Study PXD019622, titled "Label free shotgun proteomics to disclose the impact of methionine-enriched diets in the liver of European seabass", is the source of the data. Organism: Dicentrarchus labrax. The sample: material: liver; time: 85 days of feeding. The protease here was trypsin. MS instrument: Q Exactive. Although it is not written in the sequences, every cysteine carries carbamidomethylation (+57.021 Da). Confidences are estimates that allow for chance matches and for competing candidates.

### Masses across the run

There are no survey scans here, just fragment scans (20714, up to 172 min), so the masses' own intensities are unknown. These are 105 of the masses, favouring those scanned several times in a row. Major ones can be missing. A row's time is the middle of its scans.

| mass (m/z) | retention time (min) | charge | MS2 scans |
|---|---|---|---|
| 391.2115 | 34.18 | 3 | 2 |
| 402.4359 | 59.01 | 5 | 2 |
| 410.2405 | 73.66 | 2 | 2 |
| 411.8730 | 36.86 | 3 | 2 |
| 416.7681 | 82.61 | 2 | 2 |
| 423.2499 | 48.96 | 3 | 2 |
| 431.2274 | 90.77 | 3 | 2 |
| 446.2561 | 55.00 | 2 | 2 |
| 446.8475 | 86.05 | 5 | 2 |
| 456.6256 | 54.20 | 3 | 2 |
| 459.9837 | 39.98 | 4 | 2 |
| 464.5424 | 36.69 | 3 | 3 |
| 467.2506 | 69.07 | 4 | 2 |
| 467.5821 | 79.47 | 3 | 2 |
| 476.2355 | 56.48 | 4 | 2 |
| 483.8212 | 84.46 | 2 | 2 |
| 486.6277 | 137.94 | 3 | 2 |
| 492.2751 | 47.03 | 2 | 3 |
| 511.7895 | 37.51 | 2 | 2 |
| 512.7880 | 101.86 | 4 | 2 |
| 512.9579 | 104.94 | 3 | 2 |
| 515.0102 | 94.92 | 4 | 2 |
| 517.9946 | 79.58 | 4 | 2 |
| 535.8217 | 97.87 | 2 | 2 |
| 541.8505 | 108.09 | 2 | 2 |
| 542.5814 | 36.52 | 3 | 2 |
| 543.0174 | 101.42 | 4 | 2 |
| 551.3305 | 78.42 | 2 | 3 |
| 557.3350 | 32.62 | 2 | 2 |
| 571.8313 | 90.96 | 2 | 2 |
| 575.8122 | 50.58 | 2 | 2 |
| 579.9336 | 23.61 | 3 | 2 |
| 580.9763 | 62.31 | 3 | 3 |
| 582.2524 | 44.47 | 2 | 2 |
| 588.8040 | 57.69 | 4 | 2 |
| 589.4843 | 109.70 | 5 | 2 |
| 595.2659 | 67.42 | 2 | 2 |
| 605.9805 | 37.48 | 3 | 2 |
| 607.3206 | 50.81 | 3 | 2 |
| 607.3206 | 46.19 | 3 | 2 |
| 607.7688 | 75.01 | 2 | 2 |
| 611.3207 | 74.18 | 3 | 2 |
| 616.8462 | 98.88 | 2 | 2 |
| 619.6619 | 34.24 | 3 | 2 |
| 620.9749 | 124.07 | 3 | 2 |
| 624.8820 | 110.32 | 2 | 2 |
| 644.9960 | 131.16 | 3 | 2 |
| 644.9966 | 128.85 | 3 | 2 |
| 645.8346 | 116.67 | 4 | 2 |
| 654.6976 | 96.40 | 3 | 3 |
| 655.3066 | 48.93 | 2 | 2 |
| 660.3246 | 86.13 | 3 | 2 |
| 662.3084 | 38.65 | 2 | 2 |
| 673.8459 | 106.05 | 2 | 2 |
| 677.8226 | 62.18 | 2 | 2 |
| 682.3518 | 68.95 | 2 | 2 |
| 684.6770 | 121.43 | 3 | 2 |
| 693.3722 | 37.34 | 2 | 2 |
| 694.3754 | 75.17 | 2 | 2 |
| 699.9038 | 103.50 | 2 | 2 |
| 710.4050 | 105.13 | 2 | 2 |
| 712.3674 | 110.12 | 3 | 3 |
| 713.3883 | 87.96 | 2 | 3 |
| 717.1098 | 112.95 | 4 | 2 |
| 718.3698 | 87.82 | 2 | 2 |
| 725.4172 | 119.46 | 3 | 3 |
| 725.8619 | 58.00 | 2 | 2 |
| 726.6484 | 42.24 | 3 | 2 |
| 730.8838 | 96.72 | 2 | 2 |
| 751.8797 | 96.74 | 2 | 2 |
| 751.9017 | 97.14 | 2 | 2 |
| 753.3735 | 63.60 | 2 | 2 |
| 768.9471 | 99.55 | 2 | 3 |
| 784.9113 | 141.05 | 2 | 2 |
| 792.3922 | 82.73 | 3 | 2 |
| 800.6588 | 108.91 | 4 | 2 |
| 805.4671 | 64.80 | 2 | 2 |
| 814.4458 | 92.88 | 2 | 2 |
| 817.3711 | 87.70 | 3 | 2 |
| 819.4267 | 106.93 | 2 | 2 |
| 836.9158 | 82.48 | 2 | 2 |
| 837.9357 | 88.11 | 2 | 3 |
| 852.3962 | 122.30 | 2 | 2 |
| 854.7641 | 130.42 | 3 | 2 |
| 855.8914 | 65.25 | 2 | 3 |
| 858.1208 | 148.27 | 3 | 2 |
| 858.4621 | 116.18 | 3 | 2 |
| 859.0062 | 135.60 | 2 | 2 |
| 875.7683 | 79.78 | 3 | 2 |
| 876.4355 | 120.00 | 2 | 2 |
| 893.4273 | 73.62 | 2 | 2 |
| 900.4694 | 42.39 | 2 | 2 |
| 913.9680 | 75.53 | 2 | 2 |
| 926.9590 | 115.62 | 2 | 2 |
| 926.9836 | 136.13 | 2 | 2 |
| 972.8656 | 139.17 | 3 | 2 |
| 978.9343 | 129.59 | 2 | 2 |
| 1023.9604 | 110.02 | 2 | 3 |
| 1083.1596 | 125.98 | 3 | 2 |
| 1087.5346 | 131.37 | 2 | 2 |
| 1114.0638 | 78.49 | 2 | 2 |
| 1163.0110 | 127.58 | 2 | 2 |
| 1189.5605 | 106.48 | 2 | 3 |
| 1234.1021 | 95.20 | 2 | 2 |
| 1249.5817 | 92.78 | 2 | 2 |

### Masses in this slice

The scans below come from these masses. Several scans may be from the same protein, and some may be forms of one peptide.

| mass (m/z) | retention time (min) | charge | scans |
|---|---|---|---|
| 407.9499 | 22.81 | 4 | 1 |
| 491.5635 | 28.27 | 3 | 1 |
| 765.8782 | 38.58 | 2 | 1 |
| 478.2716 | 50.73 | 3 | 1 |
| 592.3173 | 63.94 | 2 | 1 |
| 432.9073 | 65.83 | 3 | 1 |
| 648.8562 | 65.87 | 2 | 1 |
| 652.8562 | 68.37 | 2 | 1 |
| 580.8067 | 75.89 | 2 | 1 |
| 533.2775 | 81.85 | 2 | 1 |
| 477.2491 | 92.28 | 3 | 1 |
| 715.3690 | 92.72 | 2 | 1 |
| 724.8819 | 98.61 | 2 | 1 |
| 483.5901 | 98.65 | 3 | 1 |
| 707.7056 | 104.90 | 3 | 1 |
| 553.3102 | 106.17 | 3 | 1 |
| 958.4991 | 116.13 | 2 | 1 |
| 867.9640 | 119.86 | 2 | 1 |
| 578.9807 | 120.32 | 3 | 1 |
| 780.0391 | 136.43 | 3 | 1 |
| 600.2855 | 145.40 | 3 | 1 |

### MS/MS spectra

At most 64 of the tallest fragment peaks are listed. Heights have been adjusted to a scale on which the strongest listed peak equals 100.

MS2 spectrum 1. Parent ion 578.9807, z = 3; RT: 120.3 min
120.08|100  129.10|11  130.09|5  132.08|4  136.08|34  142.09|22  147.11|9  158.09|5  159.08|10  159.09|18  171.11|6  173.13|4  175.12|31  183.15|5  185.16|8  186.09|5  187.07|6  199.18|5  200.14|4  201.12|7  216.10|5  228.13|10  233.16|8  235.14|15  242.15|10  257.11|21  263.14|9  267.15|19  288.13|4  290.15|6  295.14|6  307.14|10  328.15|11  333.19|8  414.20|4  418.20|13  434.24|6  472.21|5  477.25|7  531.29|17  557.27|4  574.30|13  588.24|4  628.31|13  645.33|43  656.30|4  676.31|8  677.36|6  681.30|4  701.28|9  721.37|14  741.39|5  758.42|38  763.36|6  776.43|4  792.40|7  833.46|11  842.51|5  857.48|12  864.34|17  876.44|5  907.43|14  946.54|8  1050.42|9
Peak annotations: [(120.08, "Imm-F"), (129.10, "y1-H2O"), (130.09, "y1-NH3"), (147.11, "y1"), (216.10, "b2"), (307.14, "y2"), (477.25, "y4"), (588.24, "b6-NH3"), (676.31, "b7"), (677.36, "y6"), (776.43, "y7"), (833.46, "y8"), (946.54, "y9")]
Leading candidate: SQFGANAILGVSLAVCK
Certainty: firm, 99%

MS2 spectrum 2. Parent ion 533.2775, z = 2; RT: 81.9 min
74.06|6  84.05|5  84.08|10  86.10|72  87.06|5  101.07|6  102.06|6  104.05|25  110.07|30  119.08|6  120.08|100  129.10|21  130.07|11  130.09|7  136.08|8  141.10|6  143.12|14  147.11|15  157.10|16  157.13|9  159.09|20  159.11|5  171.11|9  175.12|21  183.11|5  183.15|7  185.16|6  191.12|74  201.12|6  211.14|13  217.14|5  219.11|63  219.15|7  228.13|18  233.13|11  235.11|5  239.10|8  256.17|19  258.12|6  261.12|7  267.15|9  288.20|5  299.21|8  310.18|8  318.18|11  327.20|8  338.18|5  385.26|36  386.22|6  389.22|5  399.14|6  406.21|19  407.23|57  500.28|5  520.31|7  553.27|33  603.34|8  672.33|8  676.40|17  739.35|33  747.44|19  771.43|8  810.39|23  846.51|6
Peak annotations: [(120.08, "Imm-F"), (129.10, "a2"), (157.10, "b2"), (159.09, "Imm-W"), (175.12, "y1"), (228.13, "int. GVA"), (256.17, "b3"), (299.21, "a4"), (327.20, "b4"), (406.21, "y4"), (553.27, "y5"), (739.35, "y6"), (810.39, "y7")]
Leading candidate: VGVAWFGSSR
Certainty: firm, 99%
Likely interfering peptide: AFVAGVLPYK, charge 2, m/z 532.81; its peaks: y1 147.11, b2 219.11, y2 310.18, b3 318.18, b4 389.22, y3 407.23, y4 520.31, y6 676.40, y7 747.44, y8 846.51

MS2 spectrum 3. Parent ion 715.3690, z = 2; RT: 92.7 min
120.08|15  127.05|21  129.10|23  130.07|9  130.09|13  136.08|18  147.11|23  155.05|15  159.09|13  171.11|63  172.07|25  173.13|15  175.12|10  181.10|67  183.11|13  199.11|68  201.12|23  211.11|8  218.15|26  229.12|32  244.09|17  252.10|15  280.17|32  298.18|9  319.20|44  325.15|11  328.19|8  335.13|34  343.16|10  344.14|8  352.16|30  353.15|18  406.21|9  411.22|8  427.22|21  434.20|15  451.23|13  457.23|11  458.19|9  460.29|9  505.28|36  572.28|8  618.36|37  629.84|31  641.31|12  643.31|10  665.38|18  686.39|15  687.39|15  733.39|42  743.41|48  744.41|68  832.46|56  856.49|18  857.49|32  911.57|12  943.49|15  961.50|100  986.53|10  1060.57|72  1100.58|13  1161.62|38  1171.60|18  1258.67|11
Peak annotations: [(129.10, "y1-H2O"), (130.09, "y1-NH3"), (147.11, "y1"), (155.05, "b2-NH3"), (159.09, "Imm-W"), (171.11, "int. PT-CO"), (172.07, "b2"), (181.10, "int. PT-H2O"), (199.11, "int. PT"), (201.12, "y2-NH3"), (211.11, "int. VE-H2O"), (218.15, "y2"), (229.12, "int. VE"), (252.10, "b3-NH3"), (280.17, "int. PTV-H2O"), (298.18, "int. PTV"), (319.20, "y3"), (328.19, "int. VEV"), (344.14, "int. EVD"), (352.16, "b4-H2O"), (353.15, "b4-NH3"), (427.22, "int. PTVE"), (451.23, "b5-H2O"), (457.23, "int. EVDL"), (505.28, "y4"), (618.36, "y5"), (629.84, "y11++"), (641.31, "int. PTVEVD"), (733.39, "y6"), (832.46, "y7"), (943.49, "y8-H2O"), (961.50, "y8"), (1060.57, "y9"), (1161.62, "y10"), (1258.67, "y11")]
Leading candidate: GNPTVEVDLWTAK
Certainty: firm, 99%

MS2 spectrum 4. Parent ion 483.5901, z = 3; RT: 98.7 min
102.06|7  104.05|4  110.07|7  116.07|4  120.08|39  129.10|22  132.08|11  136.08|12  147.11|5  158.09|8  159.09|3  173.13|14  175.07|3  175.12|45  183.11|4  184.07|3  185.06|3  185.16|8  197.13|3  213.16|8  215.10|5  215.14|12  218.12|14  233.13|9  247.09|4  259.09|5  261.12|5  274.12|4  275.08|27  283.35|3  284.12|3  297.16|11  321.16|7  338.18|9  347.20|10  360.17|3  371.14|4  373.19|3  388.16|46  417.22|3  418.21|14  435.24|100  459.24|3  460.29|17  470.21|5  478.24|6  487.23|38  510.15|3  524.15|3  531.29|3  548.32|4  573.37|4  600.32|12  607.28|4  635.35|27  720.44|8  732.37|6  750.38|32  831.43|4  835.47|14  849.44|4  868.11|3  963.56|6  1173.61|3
Peak annotations: [(136.08, "Imm-Y"), (158.09, "y1-NH3"), (175.12, "y1"), (185.16, "int. IV-CO"), (213.16, "int. IV"), (215.10, "int. VD"), (218.12, "y3++"), (233.13, "int. PY-CO"), (247.09, "a2"), (261.12, "int. PY"), (274.12, "int. CI"), (275.08, "b2"), (321.16, "y2-NH3"), (338.18, "y2"), (360.17, "a3"), (371.14, "b3-NH3"), (373.19, "int. CIV"), (388.16, "b3"), (417.22, "y3-H2O"), (418.21, "y3-NH3"), (435.24, "y3"), (459.24, "a4"), (470.21, "b4-NH3"), (487.23, "b4"), (531.29, "y4-NH3"), (548.32, "y4"), (600.32, "b5"), (635.35, "y5"), (732.37, "y6-H2O"), (750.38, "y6"), (831.43, "y7-H2O"), (849.44, "y7")]
Leading candidate: NCIVIVDSLPYR
Certainty: firm, 99%

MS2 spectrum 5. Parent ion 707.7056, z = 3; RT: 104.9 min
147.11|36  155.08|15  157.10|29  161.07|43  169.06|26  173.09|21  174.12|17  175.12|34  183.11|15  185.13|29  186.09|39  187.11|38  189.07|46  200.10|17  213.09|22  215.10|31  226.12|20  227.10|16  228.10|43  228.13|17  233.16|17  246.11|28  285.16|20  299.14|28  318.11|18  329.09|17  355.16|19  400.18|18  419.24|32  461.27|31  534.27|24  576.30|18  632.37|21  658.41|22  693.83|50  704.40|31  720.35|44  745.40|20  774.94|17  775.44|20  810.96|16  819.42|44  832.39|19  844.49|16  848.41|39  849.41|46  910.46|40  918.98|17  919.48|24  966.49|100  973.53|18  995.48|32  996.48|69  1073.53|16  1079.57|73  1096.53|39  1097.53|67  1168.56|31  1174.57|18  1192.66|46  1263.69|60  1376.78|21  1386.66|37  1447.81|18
Peak annotations: [(147.11, "y1"), (157.10, "b2"), (285.16, "b3"), (461.27, "y4"), (576.30, "y5"), (704.40, "y6"), (774.94, "y14++"), (775.44, "y14++ M+1"), (819.42, "y7"), (910.46, "y17-NH3++"), (918.98, "y17++"), (919.48, "y17++ M+1"), (966.49, "y8"), (1079.57, "y9"), (1192.66, "y10"), (1263.69, "y11"), (1376.78, "y12"), (1447.81, "y13")]
Leading candidate: VGQGCATALALLFDKDQSVK
Certainty: firm, 99%
Likely interfering peptide: SGTATFQWDIMR, charge 2, m/z 706.83; its peaks: y1 175.12, b3 246.11, y3 419.24, y4 534.27, y5 720.35, y6 848.41, y7 995.48, y8 1096.53

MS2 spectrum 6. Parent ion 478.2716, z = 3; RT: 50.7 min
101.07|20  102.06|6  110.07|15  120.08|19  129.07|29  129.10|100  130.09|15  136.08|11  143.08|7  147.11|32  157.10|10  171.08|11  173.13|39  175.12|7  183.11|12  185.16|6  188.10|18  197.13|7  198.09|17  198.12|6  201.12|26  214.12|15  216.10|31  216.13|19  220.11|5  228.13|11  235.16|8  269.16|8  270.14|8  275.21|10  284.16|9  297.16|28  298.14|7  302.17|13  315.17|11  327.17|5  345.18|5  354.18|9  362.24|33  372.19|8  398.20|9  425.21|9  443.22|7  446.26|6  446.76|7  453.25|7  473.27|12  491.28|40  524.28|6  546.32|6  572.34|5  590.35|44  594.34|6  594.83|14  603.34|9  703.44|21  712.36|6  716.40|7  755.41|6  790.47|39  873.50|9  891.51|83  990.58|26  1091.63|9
Peak annotations: [(101.07, "a2"), (102.06, "Imm-E"), (129.07, "b2"), (129.10, "y1-H2O"), (130.09, "y1-NH3"), (147.11, "y1"), (157.10, "int. GV"), (173.13, "int. TV-CO"), (183.11, "int. TV-H2O"), (188.10, "int. NT-CO"), (198.09, "int. NT-H2O"), (198.12, "int. SK-H2O"), (201.12, "int. TV"), (214.12, "int. VN"), (216.10, "int. NT"), (216.13, "int. SK"), (228.13, "b3"), (275.21, "y2"), (284.16, "int. TVT-H2O"), (297.16, "int. VNT-H2O"), (302.17, "int. TVT"), (315.17, "int. VNT"), (327.17, "int. ESK-H2O"), (345.18, "int. ESK"), (362.24, "y3"), (372.19, "int. GVNT"), (425.21, "b5-H2O"), (443.22, "b5"), (446.26, "y8++"), (473.27, "y4-H2O"), (491.28, "y4"), (524.28, "b6-H2O"), (546.32, "y10++"), (572.34, "y5-H2O"), (590.35, "y5"), (594.34, "y11-H2O++"), (594.83, "y11-NH3++"), (603.34, "y11++"), (703.44, "y6"), (712.36, "b8-H2O"), (790.47, "y7"), (873.50, "y8-H2O"), (891.51, "y8"), (990.58, "y9"), (1091.63, "y10")]
Leading candidate: AGVNTVTSLVESKK
Certainty: firm, 99%

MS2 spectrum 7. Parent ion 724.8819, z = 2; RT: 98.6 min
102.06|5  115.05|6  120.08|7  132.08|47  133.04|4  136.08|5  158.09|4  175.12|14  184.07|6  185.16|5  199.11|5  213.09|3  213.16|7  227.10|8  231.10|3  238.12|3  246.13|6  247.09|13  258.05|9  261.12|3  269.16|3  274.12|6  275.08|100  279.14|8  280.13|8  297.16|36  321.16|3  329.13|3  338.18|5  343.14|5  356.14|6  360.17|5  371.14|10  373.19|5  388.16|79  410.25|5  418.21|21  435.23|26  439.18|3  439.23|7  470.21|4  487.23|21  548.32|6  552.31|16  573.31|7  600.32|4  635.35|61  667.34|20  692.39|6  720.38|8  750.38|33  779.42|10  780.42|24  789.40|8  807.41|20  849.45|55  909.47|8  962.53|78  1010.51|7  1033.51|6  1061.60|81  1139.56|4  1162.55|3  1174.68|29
The same neutral mass as scan 4, at another charge and at about the same time. The peaks in common include scan 4's b5, y1, y2, y3, y4, y5, y6 and y7.
Peak annotations: [(133.04, "Imm-C(cam)"), (136.08, "Imm-Y"), (158.09, "y1-NH3"), (175.12, "y1"), (185.16, "int. IV-CO"), (213.16, "int. IV"), (246.13, "int. CI-CO"), (247.09, "a2"), (258.05, "b2-NH3"), (261.12, "int. PY"), (274.12, "int. CI"), (275.08, "b2"), (321.16, "y2-NH3"), (338.18, "y2"), (360.17, "a3"), (371.14, "b3-NH3"), (373.19, "int. CIV"), (388.16, "b3"), (418.21, "y3-NH3"), (435.23, "y3"), (470.21, "b4-NH3"), (487.23, "b4"), (548.32, "y4"), (600.32, "b5"), (635.35, "y5"), (750.38, "y6"), (849.45, "y7"), (962.53, "y8"), (1061.60, "y9"), (1174.68, "y10")]
Leading candidate: NCIVIVDSLPYR
Certainty: firm, 99%
Likely interfering peptide: RPGVYFSPEETELDLTYR, charge 3, m/z 724.69; its peaks: b4 410.25, y3 439.23, y4 552.31, b5 573.31, y5 667.34, b6 720.38, y6 780.42, b7 807.41, y7 909.47, y8 1010.51, b9 1033.51, y9 1139.56, b10 1162.55

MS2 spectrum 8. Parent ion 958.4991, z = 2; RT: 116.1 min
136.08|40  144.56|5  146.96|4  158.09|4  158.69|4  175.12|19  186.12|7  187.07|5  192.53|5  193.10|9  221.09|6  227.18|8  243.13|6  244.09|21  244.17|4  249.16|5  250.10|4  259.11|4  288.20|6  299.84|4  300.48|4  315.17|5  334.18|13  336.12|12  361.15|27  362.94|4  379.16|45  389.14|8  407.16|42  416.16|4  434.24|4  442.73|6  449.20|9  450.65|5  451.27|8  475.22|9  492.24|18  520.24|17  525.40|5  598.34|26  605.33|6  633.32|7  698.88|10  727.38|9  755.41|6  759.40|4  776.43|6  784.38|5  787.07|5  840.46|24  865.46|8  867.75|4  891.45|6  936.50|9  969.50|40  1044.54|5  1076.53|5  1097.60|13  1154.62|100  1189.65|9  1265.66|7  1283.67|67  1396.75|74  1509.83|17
Peak annotations: [(136.08, "Imm-Y"), (158.09, "y1-NH3"), (175.12, "y1"), (186.12, "int. GK"), (187.07, "b2"), (193.10, "int. GY-CO"), (221.09, "int. GY"), (227.18, "int. IL"), (243.13, "int. LE"), (244.09, "b3"), (288.20, "y2"), (315.17, "int. EGK"), (334.18, "int. GYI"), (336.12, "int. DGY"), (379.16, "a4"), (389.14, "b4-H2O"), (407.16, "b4"), (434.24, "y3-NH3"), (449.20, "int. DGYI"), (451.27, "y3"), (492.24, "a5"), (520.24, "b5"), (598.34, "y4"), (605.33, "a6"), (633.32, "b6"), (698.88, "y11++"), (727.38, "y5"), (840.46, "y6"), (865.46, "y14++"), (969.50, "y7"), (1076.53, "b10"), (1097.60, "y8"), (1154.62, "y9"), (1265.66, "y10-H2O"), (1283.67, "y10"), (1396.75, "y11"), (1509.83, "y12")]
Leading candidate: ADGYILEGKELEFYLR
Certainty: good, 90%

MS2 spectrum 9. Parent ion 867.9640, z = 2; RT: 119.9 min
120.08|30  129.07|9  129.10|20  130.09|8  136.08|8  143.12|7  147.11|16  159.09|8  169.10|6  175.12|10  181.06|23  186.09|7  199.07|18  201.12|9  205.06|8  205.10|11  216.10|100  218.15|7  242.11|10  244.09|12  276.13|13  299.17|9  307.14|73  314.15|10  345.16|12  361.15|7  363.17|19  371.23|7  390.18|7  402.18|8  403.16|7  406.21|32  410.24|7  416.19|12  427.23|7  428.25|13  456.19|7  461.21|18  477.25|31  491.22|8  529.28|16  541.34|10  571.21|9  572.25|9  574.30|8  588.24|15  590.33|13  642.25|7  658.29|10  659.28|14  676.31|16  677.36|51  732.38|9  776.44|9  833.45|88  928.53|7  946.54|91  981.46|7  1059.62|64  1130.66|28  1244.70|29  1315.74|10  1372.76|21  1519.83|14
Same neutral mass as scan 1, at another charge and at about the same time. The peaks in common include that scan's b7, y1, y2, y4, y6, y7, y8 and y9.
Peak annotations: [(120.08, "Imm-F"), (129.07, "int. GA"), (129.10, "y1-H2O"), (130.09, "y1-NH3"), (147.11, "y1"), (186.09, "int. AN"), (199.07, "b2-NH3"), (201.12, "int. SL"), (205.10, "int. FG"), (216.10, "b2"), (276.13, "int. QF"), (299.17, "int. NAI"), (307.14, "y2"), (314.15, "int. GANA"), (345.16, "b3-H2O"), (363.17, "b3"), (371.23, "int. VSLA"), (390.18, "int. FGAN"), (402.18, "b4-H2O"), (403.16, "b4-NH3"), (406.21, "y3"), (477.25, "y4"), (491.22, "b5"), (588.24, "b6-NH3"), (590.33, "y5"), (658.29, "b7-H2O"), (659.28, "b7-NH3"), (676.31, "b7"), (677.36, "y6"), (776.44, "y7"), (833.45, "y8"), (928.53, "y9-H2O"), (946.54, "y9"), (1059.62, "y10"), (1130.66, "y11"), (1244.70, "y12"), (1315.74, "y13"), (1372.76, "y14"), (1519.83, "y15")]
Leading candidate: SQFGANAILGVSLAVCK
Certainty: firm, 99%

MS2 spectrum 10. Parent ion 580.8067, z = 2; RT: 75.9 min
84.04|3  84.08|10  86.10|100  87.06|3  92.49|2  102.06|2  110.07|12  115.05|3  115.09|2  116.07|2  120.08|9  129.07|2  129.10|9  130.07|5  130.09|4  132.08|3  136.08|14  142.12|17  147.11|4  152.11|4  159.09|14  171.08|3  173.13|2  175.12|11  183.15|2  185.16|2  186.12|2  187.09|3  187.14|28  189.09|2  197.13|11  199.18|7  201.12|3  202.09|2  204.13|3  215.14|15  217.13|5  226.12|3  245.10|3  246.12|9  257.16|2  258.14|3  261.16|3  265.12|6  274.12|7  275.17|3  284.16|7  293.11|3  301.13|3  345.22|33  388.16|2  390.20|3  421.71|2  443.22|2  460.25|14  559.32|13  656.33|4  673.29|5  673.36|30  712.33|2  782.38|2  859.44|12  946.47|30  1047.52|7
Peak annotations: [(86.10, "Imm-L/I"), (87.06, "Imm-N"), (159.09, "Imm-W"), (171.08, "int. TS-H2O"), (175.12, "y1"), (187.14, "a2"), (189.09, "int. TS"), (197.13, "b2-H2O"), (215.14, "b2"), (246.12, "int. SW-CO"), (274.12, "int. SW"), (284.16, "b3-H2O"), (301.13, "int. WN"), (345.22, "y3"), (388.16, "int. SWN"), (421.71, "y7-NH3++"), (443.22, "y4-NH3"), (460.25, "y4"), (559.32, "y5"), (656.33, "y6-NH3"), (673.36, "y6"), (859.44, "y7"), (946.47, "y8"), (1047.52, "y9")]
Leading candidate: ITSWNVDGLR
Certainty: firm, 99%

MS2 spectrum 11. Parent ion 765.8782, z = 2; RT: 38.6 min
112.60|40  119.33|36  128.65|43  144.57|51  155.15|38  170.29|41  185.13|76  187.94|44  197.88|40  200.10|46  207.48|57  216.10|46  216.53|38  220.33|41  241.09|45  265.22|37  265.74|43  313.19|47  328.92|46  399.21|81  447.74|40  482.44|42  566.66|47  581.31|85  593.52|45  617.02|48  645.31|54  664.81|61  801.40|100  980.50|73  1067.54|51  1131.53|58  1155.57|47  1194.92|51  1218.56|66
Peak annotations: [(185.13, "b2"), (313.19, "b3"), (399.21, "y3"), (581.31, "y5-CH4SO"), (645.31, "y5"), (664.81, "y12-H2O++"), (801.40, "y7"), (1067.54, "y10-CH4SO"), (1131.53, "y10"), (1218.56, "y11")]
Leading candidate: LAQSSGWGVM[Oxidation]VSHR
Certainty: good, 90%

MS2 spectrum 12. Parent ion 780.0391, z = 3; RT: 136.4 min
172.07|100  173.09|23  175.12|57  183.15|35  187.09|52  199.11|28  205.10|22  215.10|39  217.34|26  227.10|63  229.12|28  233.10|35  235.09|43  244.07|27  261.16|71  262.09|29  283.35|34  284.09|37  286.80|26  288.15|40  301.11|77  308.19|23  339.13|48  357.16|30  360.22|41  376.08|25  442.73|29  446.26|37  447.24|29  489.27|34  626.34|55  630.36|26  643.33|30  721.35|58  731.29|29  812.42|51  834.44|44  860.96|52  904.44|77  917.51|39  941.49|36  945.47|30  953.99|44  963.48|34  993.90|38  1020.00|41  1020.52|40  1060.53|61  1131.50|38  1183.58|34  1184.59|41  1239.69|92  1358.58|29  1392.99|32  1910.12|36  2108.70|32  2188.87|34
Peak annotations: [(172.07, "b2"), (261.16, "y3"), (284.09, "b3-NH3"), (301.11, "b3"), (360.22, "y4"), (489.27, "y5"), (721.35, "y7"), (834.44, "y8"), (945.47, "y9-H2O"), (953.99, "y17++"), (963.48, "y9"), (1060.53, "y10"), (1131.50, "b10")]
Leading candidate: GNEMSEVLRDFPELTMEVGGK
Certainty: firm, 99%

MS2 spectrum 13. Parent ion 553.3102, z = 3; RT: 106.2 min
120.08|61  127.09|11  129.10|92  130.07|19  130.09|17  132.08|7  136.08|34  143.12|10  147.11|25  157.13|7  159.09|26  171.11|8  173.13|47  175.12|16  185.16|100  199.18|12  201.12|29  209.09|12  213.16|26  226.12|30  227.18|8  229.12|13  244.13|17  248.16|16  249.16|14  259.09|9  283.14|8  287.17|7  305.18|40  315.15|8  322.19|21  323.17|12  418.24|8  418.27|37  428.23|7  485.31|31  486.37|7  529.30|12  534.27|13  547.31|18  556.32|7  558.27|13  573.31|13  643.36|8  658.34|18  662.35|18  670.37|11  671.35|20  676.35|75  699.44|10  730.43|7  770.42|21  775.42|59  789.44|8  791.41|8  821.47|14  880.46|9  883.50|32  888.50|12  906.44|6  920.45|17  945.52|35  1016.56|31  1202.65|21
Peak annotations: [(129.10, "y1-H2O"), (130.09, "y1-NH3"), (143.12, "int. GL-CO"), (147.11, "y1"), (159.09, "Imm-W"), (171.11, "int. GL"), (185.16, "a2"), (201.12, "y4-NH3++"), (213.16, "b2"), (229.12, "int. ID"), (244.13, "int. DK"), (248.16, "y2"), (259.09, "int. EE"), (287.17, "y3-H2O"), (305.18, "y3"), (315.15, "int. WAG"), (418.27, "y4"), (428.23, "int. WAGL"), (529.30, "y5-H2O"), (547.31, "y5"), (658.34, "y6-H2O"), (676.35, "y6"), (770.42, "b7"), (775.42, "y7"), (883.50, "b8"), (888.50, "y8"), (945.52, "y9"), (1016.56, "y10"), (1202.65, "y11")]
Leading candidate: VIDKWAGLVEELGTK
Certainty: firm, 99%

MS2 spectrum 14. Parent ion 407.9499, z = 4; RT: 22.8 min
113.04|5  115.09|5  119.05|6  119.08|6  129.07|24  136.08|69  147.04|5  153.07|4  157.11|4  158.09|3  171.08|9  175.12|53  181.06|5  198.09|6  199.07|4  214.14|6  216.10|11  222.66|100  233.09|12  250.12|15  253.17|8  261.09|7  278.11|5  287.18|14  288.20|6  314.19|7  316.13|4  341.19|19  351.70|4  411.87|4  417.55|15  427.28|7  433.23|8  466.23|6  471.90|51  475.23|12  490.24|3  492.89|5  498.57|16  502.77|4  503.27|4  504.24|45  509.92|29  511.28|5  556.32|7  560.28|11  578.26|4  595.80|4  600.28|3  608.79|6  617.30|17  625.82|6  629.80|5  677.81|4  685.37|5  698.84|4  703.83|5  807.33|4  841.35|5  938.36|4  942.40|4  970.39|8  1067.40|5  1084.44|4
Peak annotations: [(136.08, "Imm-Y"), (157.11, "y1-H2O"), (158.09, "y1-NH3"), (175.12, "y1"), (198.09, "b2-H2O"), (199.07, "b2-NH3"), (214.14, "y3-NH3++"), (216.10, "b2"), (222.66, "y3++"), (250.12, "int. NY-CO"), (278.11, "int. NY"), (287.18, "y4++"), (314.19, "y2-NH3"), (341.19, "y7+++"), (351.70, "y5++"), (417.55, "y9+++"), (427.28, "y3-NH3"), (433.23, "y6++"), (471.90, "y10+++"), (502.77, "y7-NH3++"), (503.27, "y7-NH3++ M+1"), (509.92, "y11+++"), (511.28, "y7++"), (556.32, "y4-NH3"), (560.28, "y8-NH3++"), (578.26, "int. RYEE"), (617.30, "y9-NH3++"), (625.82, "y9++"), (685.37, "y5-NH3"), (698.84, "y10-NH3++")]
Leading candidate: TNYNDRYEEIRR
Certainty: firm, 99%

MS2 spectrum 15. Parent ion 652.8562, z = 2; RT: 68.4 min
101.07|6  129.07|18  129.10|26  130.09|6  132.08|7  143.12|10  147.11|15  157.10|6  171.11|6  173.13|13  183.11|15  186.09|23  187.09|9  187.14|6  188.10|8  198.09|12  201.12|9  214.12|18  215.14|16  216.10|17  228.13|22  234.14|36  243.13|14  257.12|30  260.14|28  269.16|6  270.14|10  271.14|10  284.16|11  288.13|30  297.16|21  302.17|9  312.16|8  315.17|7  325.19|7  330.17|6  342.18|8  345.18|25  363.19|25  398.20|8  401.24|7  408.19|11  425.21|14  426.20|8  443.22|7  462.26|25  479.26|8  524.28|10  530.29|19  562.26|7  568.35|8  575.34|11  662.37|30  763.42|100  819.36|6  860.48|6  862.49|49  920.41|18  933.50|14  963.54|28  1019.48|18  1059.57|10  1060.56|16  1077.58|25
Compared with scan 6, the neutral mass is about 128.10 Da lighter. The peaks in common include that scan's b2, b3, b5 and y1. Moved by the same mass: that scan's y3 to 234.14 (y2 here), y4 to 363.19 (y3 here), y5 to 462.26 (y4 here), y6 to 575.34 (y5 here), y7 to 662.37 (y6 here).
Peak annotations: [(101.07, "a2"), (129.07, "b2"), (129.10, "y1-H2O"), (130.09, "y1-NH3"), (147.11, "y1"), (157.10, "int. GV"), (173.13, "int. TV-CO"), (183.11, "int. TV-H2O"), (188.10, "int. NT-CO"), (198.09, "int. NT-H2O"), (201.12, "int. TV"), (214.12, "int. VN"), (216.10, "int. NT"), (228.13, "b3"), (234.14, "y2"), (271.14, "int. GVN"), (284.16, "int. TVT-H2O"), (297.16, "int. VNT-H2O"), (302.17, "int. TVT"), (315.17, "int. VNT"), (342.18, "b4"), (345.18, "y3-H2O"), (363.19, "y3"), (401.24, "int. VTSL"), (425.21, "b5-H2O"), (426.20, "b5-NH3"), (443.22, "b5"), (462.26, "y4"), (524.28, "b6-H2O"), (530.29, "y10-H2O++"), (575.34, "y5"), (662.37, "y6"), (763.42, "y7"), (862.49, "y8"), (963.54, "y9"), (1059.57, "y10-H2O"), (1060.56, "y10-NH3"), (1077.58, "y10")]
Leading candidate: AGVNTVTSLVESK
Certainty: firm, 99%

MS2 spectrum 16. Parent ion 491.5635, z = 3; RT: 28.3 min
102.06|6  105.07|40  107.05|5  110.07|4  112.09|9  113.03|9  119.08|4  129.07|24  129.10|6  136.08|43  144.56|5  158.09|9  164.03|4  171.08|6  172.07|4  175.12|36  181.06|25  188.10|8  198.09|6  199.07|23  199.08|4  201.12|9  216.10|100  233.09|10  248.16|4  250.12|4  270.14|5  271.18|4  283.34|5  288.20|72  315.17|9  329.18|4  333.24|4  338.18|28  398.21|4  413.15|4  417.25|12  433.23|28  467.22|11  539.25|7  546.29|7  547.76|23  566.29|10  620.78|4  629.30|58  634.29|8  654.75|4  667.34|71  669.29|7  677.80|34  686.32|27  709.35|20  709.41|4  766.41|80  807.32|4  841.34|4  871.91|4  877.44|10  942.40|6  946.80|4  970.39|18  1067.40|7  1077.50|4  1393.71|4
Against scan 14, this peptide measures about 156.10 Da lighter. Recurring here: that scan's b2 and y1. Shifted by that mass, divided by the ion's charge: that scan's y7++ to 433.23 (y6++ here), y9++ to 547.76 (y8++ here).
Peak annotations: [(102.06, "Imm-E"), (112.09, "Imm-R-NH3"), (136.08, "Imm-Y"), (158.09, "y1-NH3"), (175.12, "y1"), (188.10, "a2"), (198.09, "b2-H2O"), (199.07, "b2-NH3"), (216.10, "b2"), (271.18, "y2-NH3"), (288.20, "y2"), (417.25, "y3"), (433.23, "y6++"), (539.25, "y8-NH3++"), (546.29, "y4"), (547.76, "y8++"), (620.78, "y9-NH3++"), (629.30, "y9++"), (677.80, "y10-NH3++"), (686.32, "y10++"), (709.35, "y5"), (1077.50, "y8-NH3")]
Leading candidate: TNYNDRYEEIR
Certainty: firm, 99%

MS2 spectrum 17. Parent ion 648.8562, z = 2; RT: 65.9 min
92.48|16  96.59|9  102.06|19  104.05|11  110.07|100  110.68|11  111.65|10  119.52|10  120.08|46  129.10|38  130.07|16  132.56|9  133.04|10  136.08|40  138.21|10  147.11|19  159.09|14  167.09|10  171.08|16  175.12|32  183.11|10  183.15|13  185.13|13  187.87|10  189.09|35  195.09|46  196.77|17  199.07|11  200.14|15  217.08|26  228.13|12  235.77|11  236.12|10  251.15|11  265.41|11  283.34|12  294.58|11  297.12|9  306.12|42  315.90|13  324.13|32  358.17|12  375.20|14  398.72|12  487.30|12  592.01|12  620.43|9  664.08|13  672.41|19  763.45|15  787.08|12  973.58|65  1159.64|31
Peak annotations: [(102.06, "Imm-E"), (110.07, "Imm-H"), (136.08, "Imm-Y"), (167.09, "a2"), (175.12, "y1"), (195.09, "b2"), (306.12, "b3-H2O"), (324.13, "b3"), (487.30, "y8++"), (763.45, "y6"), (973.58, "y8"), (1159.64, "y10")]
Leading candidate: HGEPLLLQYAR
Certainty: firm, 98%

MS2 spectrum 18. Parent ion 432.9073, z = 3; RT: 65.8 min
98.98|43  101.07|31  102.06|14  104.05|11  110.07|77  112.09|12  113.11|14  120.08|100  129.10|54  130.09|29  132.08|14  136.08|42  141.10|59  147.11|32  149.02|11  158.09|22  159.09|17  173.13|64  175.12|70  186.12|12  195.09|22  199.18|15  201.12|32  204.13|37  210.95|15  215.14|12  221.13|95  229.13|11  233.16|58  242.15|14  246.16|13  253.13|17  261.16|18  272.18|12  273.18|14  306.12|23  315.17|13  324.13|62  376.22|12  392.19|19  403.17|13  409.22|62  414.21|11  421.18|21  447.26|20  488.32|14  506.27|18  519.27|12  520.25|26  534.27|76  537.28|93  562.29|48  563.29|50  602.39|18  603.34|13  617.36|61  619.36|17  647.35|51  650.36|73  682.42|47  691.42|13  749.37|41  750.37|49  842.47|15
The same neutral mass as scan 17, in a different charge state and at about the same time. The peaks in common include that scan's b2, b3 and y1.
Peak annotations: [(101.07, "Imm-Q"), (102.06, "Imm-E"), (110.07, "Imm-H"), (112.09, "Imm-R-NH3"), (136.08, "Imm-Y"), (158.09, "y1-NH3"), (175.12, "y1"), (195.09, "b2"), (229.13, "y2-NH3"), (246.16, "y2"), (306.12, "b3-H2O"), (324.13, "b3"), (392.19, "y3-NH3"), (403.17, "b4-H2O"), (409.22, "y3"), (421.18, "b4"), (506.27, "a5"), (519.27, "y4-H2O"), (520.25, "y4-NH3"), (534.27, "b5"), (537.28, "y4"), (619.36, "a6"), (647.35, "b6"), (650.36, "y5")]
Leading candidate: HGEPLLLQYAR
Certainty: firm, 99%

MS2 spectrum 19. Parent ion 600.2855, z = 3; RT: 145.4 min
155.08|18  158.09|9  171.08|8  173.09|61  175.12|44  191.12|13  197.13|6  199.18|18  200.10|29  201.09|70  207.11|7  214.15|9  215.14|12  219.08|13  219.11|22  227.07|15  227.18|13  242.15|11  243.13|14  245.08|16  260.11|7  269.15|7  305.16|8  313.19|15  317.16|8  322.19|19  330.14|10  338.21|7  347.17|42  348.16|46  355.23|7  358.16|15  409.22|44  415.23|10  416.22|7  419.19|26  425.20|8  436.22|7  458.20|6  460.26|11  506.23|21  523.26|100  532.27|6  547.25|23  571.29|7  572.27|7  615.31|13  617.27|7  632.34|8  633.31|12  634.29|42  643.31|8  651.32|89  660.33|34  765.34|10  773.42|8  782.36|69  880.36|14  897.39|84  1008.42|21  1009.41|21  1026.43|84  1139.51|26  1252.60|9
Peak annotations: [(158.09, "y1-NH3"), (173.09, "a2"), (175.12, "y1"), (191.12, "int. FA-CO"), (199.18, "int. LL-CO"), (200.10, "int. AQ"), (201.09, "b2"), (214.15, "int. QL-CO"), (215.14, "int. LE-CO"), (219.11, "int. FA"), (227.07, "int. ED-H2O"), (227.18, "int. LL"), (242.15, "int. QL"), (243.13, "int. LE"), (245.08, "int. ED"), (260.11, "int. MQ"), (305.16, "y2-NH3"), (313.19, "int. AQL"), (317.16, "y5-H2O++"), (322.19, "y2"), (330.14, "b3-H2O"), (347.17, "int. FAQ"), (348.16, "b3"), (355.23, "int. QLL"), (358.16, "int. LED"), (409.22, "y3"), (419.19, "b4"), (460.26, "int. FAQL"), (506.23, "y4-NH3"), (523.26, "y4"), (547.25, "b5"), (632.34, "a6"), (633.31, "y5-H2O"), (634.29, "y5-NH3"), (643.31, "b6-NH3"), (651.32, "y5"), (660.33, "b6"), (765.34, "y6-NH3"), (773.42, "b7"), (782.36, "y6"), (880.36, "y7-NH3"), (897.39, "y7"), (1008.42, "y8-H2O"), (1009.41, "y8-NH3"), (1026.43, "y8"), (1139.51, "y9"), (1252.60, "y10")]
Leading candidate: AEFAQLLEDMQNSFR
Certainty: firm, 99%

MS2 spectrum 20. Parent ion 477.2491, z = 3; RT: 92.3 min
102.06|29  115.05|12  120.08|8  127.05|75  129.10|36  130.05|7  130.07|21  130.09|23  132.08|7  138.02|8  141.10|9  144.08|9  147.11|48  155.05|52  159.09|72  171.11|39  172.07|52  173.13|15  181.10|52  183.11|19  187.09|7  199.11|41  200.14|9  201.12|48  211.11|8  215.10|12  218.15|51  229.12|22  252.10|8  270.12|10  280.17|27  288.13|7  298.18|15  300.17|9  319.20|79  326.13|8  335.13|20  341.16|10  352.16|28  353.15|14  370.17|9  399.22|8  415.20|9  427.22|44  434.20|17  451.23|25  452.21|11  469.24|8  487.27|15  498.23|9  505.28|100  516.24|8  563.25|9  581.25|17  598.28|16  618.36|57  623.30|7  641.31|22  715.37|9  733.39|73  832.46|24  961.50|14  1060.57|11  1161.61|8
Same neutral mass as scan 3, in a different charge state and at about the same time. The peaks in common include scan 3's y3, y4, y5, y6, y7, y8, y9 and y10.
Peak annotations: [(102.06, "Imm-E"), (129.10, "y1-H2O"), (130.09, "y1-NH3"), (144.08, "a2"), (147.11, "y1"), (155.05, "b2-NH3"), (159.09, "Imm-W"), (171.11, "int. PT-CO"), (172.07, "b2"), (181.10, "int. PT-H2O"), (199.11, "int. PT"), (200.14, "y2-H2O"), (201.12, "y2-NH3"), (211.11, "int. VE-H2O"), (215.10, "int. VD"), (218.15, "y2"), (229.12, "int. VE"), (252.10, "b3-NH3"), (270.12, "int. WT-H2O"), (280.17, "int. PTV-H2O"), (288.13, "int. WT"), (298.18, "int. PTV"), (300.17, "int. LW"), (319.20, "y3"), (352.16, "b4-H2O"), (353.15, "b4-NH3"), (370.17, "b4"), (415.20, "int. DLW"), (427.22, "int. PTVE"), (451.23, "b5-H2O"), (452.21, "b5-NH3"), (469.24, "b5"), (487.27, "y4-H2O"), (505.28, "y4"), (516.24, "int. DLWT"), (581.25, "b6-NH3"), (598.28, "b6"), (618.36, "y5"), (641.31, "int. PTVEVD"), (715.37, "y6-H2O"), (733.39, "y6"), (832.46, "y7"), (961.50, "y8"), (1060.57, "y9"), (1161.61, "y10")]
Leading candidate: GNPTVEVDLWTAK
Certainty: firm, 99%

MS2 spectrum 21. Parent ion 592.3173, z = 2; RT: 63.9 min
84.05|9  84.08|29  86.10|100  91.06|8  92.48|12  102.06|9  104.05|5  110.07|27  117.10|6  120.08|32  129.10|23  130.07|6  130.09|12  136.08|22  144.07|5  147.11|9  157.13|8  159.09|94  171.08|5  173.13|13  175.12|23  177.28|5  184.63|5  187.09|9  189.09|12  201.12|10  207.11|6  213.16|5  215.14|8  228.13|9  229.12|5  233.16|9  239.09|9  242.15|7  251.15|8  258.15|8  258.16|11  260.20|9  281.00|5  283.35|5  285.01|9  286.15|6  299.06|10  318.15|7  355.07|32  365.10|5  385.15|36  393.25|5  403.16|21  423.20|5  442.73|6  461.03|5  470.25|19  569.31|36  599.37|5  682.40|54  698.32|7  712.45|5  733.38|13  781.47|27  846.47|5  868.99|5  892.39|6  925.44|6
Peak annotations: [(86.10, "Imm-L/I"), (110.07, "Imm-H"), (159.09, "Imm-W"), (175.12, "y1"), (189.09, "a2"), (213.16, "int. VL"), (258.15, "int. VSA"), (258.16, "int. WV-CO"), (286.15, "int. WV"), (385.15, "b3-H2O"), (403.16, "b3"), (470.25, "y4"), (569.31, "y5"), (682.40, "y6"), (781.47, "y7")]
Leading candidate: DTWVLVSAHR
Certainty: firm, 98%

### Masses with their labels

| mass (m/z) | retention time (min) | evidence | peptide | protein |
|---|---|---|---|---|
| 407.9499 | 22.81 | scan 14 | TNYNDRYEEIRR | 60S ribosomal protein L7a (A0A8C4D8M6) |
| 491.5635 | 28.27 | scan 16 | TNYNDRYEEIR | 60S ribosomal protein L7a (A0A8C4D8M6) |
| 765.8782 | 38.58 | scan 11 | LAQSSGWGVM[Oxidation]VSHR | Beta-enolase (A0A8C4E093) |
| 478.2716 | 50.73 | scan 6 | AGVNTVTSLVESKK | 60S ribosomal protein L7a (A0A8C4D8M6) |
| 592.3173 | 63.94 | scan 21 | DTWVLVSAHR | galt |
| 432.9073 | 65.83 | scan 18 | HGEPLLLQYAR | galt |
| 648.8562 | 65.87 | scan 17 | HGEPLLLQYAR | galt |
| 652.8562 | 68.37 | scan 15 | AGVNTVTSLVESK | 60S ribosomal protein L7a (A0A8C4D8M6) |
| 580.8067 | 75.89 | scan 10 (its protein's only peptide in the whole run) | ITSWNVDGLR | apex1 (rests on one peptide) |
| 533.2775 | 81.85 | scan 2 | VGVAWFGSSR | llgl2 |
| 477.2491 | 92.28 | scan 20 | GNPTVEVDLWTAK | Beta-enolase (A0A8C4E093) |
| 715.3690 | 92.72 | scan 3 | GNPTVEVDLWTAK | Beta-enolase (A0A8C4E093) |
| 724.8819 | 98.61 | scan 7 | NCIVIVDSLPYR | rps8a |
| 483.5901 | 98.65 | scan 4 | NCIVIVDSLPYR | rps8a |
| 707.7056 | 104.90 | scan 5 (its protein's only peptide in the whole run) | VGQGCATALALLFDKDQSVK | prorsd1 (rests on one peptide) |
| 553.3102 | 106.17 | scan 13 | VIDKWAGLVEELGTK | galt |
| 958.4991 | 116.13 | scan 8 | ADGYILEGKELEFYLR | rps8a |
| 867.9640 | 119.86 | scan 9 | SQFGANAILGVSLAVCK | Beta-enolase (A0A8C4E093) |
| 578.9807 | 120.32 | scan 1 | SQFGANAILGVSLAVCK | Beta-enolase (A0A8C4E093) |
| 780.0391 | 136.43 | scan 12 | GNEMSEVLRDFPELTMEVGGK | ATP6V1A |
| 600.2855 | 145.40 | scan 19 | AEFAQLLEDMQNSFR | a variant or close relative of ATP6V1A |

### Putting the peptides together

- Scans 1, 3, 9, 11 and 20: 3 peptides of Beta-enolase (A0A8C4E093). These scans cover residues 43-55, 131-147 and 386-399 of its 478 residues.
- Scans 4, 7 and 8: 2 peptides of 40S ribosomal protein S8 (rps8a, A0A8C4IZ22). These scans cover residues 102-113 and 188-203 of its 211 residues.
- Scans 6, 14, 15 and 16: 4 peptides of 60S ribosomal protein L7a (A0A8C4D8M6). These scans cover residues 129-142 and 215-226 of its 257 residues.
- Scans 12 and 19: 2 peptides of H(+)-transporting two-sector ATPase (ATP6V1A, E6ZIT2) or of its close relatives.
- Scans 13, 17, 18 and 21: 3 peptides of Galactose-1-phosphate uridylyltransferase (galt, A0A8P4GG93). These scans cover residues 23-32, 134-148 and 197-207 of its 423 residues.